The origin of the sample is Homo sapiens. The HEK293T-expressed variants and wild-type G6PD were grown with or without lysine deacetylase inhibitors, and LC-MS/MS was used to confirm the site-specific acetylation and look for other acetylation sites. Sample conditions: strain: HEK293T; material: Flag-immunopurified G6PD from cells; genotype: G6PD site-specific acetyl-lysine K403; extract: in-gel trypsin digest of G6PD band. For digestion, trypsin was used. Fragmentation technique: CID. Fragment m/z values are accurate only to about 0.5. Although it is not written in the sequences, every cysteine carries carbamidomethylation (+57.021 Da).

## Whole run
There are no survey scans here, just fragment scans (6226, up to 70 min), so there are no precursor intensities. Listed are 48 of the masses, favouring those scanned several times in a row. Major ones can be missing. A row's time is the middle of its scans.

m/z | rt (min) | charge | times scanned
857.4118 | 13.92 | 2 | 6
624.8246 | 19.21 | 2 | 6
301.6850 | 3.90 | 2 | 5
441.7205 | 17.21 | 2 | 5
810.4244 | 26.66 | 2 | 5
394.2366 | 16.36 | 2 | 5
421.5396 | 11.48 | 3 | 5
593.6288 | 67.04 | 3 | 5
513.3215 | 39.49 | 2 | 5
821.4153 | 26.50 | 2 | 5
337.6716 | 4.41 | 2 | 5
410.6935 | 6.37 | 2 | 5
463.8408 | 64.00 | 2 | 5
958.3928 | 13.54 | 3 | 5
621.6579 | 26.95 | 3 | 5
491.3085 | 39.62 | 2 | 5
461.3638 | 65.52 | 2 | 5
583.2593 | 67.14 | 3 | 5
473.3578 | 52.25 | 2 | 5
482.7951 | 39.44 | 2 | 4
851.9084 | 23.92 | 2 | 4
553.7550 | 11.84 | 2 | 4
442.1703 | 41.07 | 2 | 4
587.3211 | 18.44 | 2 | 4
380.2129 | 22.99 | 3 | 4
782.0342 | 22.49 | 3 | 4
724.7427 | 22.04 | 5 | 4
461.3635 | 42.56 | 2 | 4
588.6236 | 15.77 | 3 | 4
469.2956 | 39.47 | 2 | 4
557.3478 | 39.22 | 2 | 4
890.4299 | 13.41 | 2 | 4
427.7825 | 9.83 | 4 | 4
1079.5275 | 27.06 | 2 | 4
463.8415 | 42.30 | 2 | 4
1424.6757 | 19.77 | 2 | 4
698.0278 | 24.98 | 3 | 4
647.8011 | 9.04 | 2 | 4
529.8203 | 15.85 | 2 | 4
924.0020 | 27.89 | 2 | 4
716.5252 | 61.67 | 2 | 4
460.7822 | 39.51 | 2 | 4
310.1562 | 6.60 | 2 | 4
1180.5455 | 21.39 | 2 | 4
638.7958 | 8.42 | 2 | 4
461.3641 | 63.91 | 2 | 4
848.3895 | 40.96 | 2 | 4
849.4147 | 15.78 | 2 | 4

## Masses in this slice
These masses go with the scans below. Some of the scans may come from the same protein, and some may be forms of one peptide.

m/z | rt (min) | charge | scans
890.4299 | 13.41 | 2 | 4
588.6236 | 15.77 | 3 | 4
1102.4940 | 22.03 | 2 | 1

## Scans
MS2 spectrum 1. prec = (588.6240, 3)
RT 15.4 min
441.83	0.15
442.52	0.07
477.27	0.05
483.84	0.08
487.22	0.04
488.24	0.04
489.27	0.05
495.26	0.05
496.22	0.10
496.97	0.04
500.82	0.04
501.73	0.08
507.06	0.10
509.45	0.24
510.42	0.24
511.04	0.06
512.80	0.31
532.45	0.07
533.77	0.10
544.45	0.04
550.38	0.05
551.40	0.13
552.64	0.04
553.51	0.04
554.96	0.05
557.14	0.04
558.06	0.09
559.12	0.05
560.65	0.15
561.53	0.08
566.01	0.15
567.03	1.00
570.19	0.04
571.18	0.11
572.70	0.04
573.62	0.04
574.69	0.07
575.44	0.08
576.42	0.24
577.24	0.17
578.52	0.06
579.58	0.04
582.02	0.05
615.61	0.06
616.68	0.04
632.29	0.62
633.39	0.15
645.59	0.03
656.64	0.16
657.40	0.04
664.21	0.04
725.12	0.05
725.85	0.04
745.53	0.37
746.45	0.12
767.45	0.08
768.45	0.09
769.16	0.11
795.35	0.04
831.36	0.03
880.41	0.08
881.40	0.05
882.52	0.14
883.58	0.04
Ion assignments: 488.24: y4; 575.44: y5; 632.29: y6; 745.53: y7; 533.77: y10++; 656.64: y12++; 768.45: y14++; 512.80: y14+++; 510.42: b9++; 567.03: b10++; 558.06: b10-H2O++; 441.83: y8++ or b8++; 882.52: y8 or b8; 633.39: y6 13C; 746.45: y7 13C
Candidate peptides: {"LN(deam)SHMNALHLGSQANR": "likely, 75%", "LNSHMN(deam)ALHLGSQANR": "long shot, 20%"}
The doubt is over which residue is modified.
Protein: Glucose-6-phosphate 1-dehydrogenase (G6PD, P11413)

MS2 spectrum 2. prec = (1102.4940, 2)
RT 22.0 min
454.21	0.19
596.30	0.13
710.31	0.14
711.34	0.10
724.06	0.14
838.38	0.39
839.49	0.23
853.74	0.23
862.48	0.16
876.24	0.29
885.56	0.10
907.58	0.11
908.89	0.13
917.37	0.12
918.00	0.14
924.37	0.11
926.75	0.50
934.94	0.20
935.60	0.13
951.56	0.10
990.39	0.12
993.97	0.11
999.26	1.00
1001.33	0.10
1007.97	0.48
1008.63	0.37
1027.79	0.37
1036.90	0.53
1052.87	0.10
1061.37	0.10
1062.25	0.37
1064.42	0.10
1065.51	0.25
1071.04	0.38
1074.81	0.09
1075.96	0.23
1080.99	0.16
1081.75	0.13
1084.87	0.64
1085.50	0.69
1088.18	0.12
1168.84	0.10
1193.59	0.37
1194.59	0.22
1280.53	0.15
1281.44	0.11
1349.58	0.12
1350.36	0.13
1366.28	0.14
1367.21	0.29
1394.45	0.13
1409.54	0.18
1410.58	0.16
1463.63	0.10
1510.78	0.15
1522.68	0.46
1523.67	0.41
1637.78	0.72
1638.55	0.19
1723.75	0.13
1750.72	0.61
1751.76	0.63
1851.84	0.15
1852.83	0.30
Ion assignments: 454.21: y4; 924.37: y8; 838.38: b7; 935.60: b8; 1064.42: b9; 1193.59: b10; 1280.53: b11; 1409.54: b12; 1522.68: b13; 1637.78: b14; 1750.72: b15; 1851.84: b16; 926.75: b16++; 1007.97: b17++; 1349.58: y12-NH3; 1463.63: y13-NH3; 917.37: b8-H2O; 907.58: a8 or y8-NH3; 839.49: b7 13C; 1194.59: b10 13C; 1281.44: b11 13C; 1410.58: b12 13C; 1523.67: b13 13C; 1751.76: b15 13C
Candidate peptides: {"KPGM(ox)FFNPEESELDLTYGN": "very likely, 90%", "KP(ox)GMFFNPEESELDLTYGN": "long shot, 10%"}
The doubt is over which residue is modified.
Protein: Glucose-6-phosphate 1-dehydrogenase (G6PD, P11413)

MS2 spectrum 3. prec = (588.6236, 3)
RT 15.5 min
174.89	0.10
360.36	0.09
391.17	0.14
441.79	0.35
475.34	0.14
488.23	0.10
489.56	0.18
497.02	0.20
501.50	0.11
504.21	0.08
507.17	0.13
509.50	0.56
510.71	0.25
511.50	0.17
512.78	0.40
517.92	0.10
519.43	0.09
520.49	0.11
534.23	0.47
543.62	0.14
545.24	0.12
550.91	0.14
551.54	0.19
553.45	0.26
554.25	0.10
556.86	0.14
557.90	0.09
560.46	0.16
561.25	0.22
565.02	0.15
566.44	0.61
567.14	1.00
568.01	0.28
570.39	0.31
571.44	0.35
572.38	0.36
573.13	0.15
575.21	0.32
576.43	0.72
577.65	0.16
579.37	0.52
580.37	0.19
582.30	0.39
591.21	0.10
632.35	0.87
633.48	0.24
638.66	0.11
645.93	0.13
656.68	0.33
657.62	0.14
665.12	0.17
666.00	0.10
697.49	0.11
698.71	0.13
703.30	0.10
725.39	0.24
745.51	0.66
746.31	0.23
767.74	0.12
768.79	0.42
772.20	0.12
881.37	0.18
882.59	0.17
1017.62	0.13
Ion assignments: 360.36: y3; 488.23: y4; 575.21: y5; 632.35: y6; 745.51: y7; 534.23: y10++; 591.21: y11++; 656.68: y12++; 725.39: y13++; 768.79: y14++; 567.14: b10++; 703.30: b13++; 501.50: b9-H2O++; 441.79: y8++ or b8++; 633.48: y6 13C; 746.31: y7 13C
Candidate peptides: {"LNSHMN(deam)ALHLGSQANR": "very likely, 90%"}
Protein: Glucose-6-phosphate 1-dehydrogenase (G6PD, P11413)

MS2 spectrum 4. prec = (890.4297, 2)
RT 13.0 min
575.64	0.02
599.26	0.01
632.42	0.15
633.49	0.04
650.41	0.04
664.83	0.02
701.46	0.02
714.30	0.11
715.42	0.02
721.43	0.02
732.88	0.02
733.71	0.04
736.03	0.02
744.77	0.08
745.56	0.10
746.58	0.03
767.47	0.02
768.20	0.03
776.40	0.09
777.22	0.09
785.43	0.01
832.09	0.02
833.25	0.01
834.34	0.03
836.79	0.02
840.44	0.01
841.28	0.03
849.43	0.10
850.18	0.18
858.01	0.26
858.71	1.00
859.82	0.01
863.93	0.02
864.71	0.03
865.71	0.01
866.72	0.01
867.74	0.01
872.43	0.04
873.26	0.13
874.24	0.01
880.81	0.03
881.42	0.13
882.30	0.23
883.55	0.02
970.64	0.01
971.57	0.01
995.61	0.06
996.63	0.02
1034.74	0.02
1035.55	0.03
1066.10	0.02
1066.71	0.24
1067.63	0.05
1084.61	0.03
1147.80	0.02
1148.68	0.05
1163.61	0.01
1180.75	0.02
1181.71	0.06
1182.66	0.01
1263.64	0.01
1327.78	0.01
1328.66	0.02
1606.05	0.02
Relative to scan 3, this peptide measures about 16.00 Da heavier. Recurring here: scan 3's y6 and y7. Moved by the same mass, divided by the ion's charge: scan 3's y13++ to 733.71, y14++ to 777.22.
Ion assignments: 632.42: y6; 745.56: y7; 995.61: y9; 1066.71: y10; 1181.71: y11; 1328.66: y12; 733.71: y13++; 777.22: y14++; 714.30: b6; 1035.55: b9; 1148.68: b10; 882.30: precursor-NH3++; 633.49: y6 13C; 715.42: b6 13C; 746.58: y7 13C; 996.63: y9 13C; 1067.63: y10 13C; 1182.66: y11 13C
Candidate peptides: {"LNSHM(ox)N(deam)ALHLGSQANR": "very likely, 90%", "LN(deam)SHM(ox)NALHLGSQANR": "long shot, 10%"}
The doubt is over which residue is modified.
Protein: Glucose-6-phosphate 1-dehydrogenase (G6PD, P11413)

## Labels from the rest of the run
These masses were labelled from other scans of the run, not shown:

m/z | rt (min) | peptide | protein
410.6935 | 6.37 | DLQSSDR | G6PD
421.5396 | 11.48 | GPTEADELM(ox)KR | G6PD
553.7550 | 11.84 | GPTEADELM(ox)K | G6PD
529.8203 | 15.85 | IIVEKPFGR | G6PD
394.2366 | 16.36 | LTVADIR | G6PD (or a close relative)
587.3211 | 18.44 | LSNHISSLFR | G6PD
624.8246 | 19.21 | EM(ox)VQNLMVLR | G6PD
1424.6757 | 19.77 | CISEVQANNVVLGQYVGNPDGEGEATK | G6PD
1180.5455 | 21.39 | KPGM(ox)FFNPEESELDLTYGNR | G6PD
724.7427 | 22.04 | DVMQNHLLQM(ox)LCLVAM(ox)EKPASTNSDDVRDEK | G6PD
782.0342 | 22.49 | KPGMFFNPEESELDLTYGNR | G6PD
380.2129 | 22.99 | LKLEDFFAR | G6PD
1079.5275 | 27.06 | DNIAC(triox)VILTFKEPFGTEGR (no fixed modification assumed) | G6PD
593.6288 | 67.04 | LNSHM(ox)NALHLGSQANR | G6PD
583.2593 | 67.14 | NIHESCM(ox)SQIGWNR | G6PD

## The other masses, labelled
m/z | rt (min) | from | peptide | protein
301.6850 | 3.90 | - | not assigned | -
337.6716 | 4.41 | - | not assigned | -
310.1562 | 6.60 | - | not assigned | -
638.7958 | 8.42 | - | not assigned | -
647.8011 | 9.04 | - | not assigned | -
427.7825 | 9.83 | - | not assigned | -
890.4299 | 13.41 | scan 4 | LNSHM(ox)N(deam)ALHLGSQANR (site uncertain) | G6PD
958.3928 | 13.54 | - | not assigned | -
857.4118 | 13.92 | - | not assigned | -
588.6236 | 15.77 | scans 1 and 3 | LNSHMN(deam)ALHLGSQANR | G6PD
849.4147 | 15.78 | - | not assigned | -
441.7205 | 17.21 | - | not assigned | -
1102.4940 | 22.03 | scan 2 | KPGM(ox)FFNPEESELDLTYGN (site uncertain) | G6PD
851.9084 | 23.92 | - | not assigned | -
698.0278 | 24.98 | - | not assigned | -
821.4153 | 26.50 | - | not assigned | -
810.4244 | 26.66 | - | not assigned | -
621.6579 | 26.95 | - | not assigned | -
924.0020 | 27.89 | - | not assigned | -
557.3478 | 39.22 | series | probably a PEG-type polymer or detergent, in a series 44.026 Da apart in neutral mass | -
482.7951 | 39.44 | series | probably a PEG-type polymer or detergent, in a series 44.026 Da apart in neutral mass | -
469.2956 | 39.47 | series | probably a PEG-type polymer or detergent, in a series 44.026 Da apart in neutral mass | -
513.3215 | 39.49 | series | probably a PEG-type polymer or detergent, in a series 44.026 Da apart in neutral mass | -
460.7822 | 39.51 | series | probably a PEG-type polymer or detergent, in a series 44.026 Da apart in neutral mass | -
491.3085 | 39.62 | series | probably a PEG-type polymer or detergent, in a series 44.026 Da apart in neutral mass | -
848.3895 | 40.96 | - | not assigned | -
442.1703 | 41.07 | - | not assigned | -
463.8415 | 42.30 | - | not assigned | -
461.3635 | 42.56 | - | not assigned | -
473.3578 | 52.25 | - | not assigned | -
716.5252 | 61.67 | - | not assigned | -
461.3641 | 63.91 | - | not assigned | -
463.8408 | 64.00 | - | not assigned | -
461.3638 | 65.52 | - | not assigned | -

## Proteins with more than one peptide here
- Scans 1, 2, 3 and 4: 2 peptides of Glucose-6-phosphate 1-dehydrogenase (G6PD, P11413). These scans cover residues 121-136 and 408-426 of its 515 residues.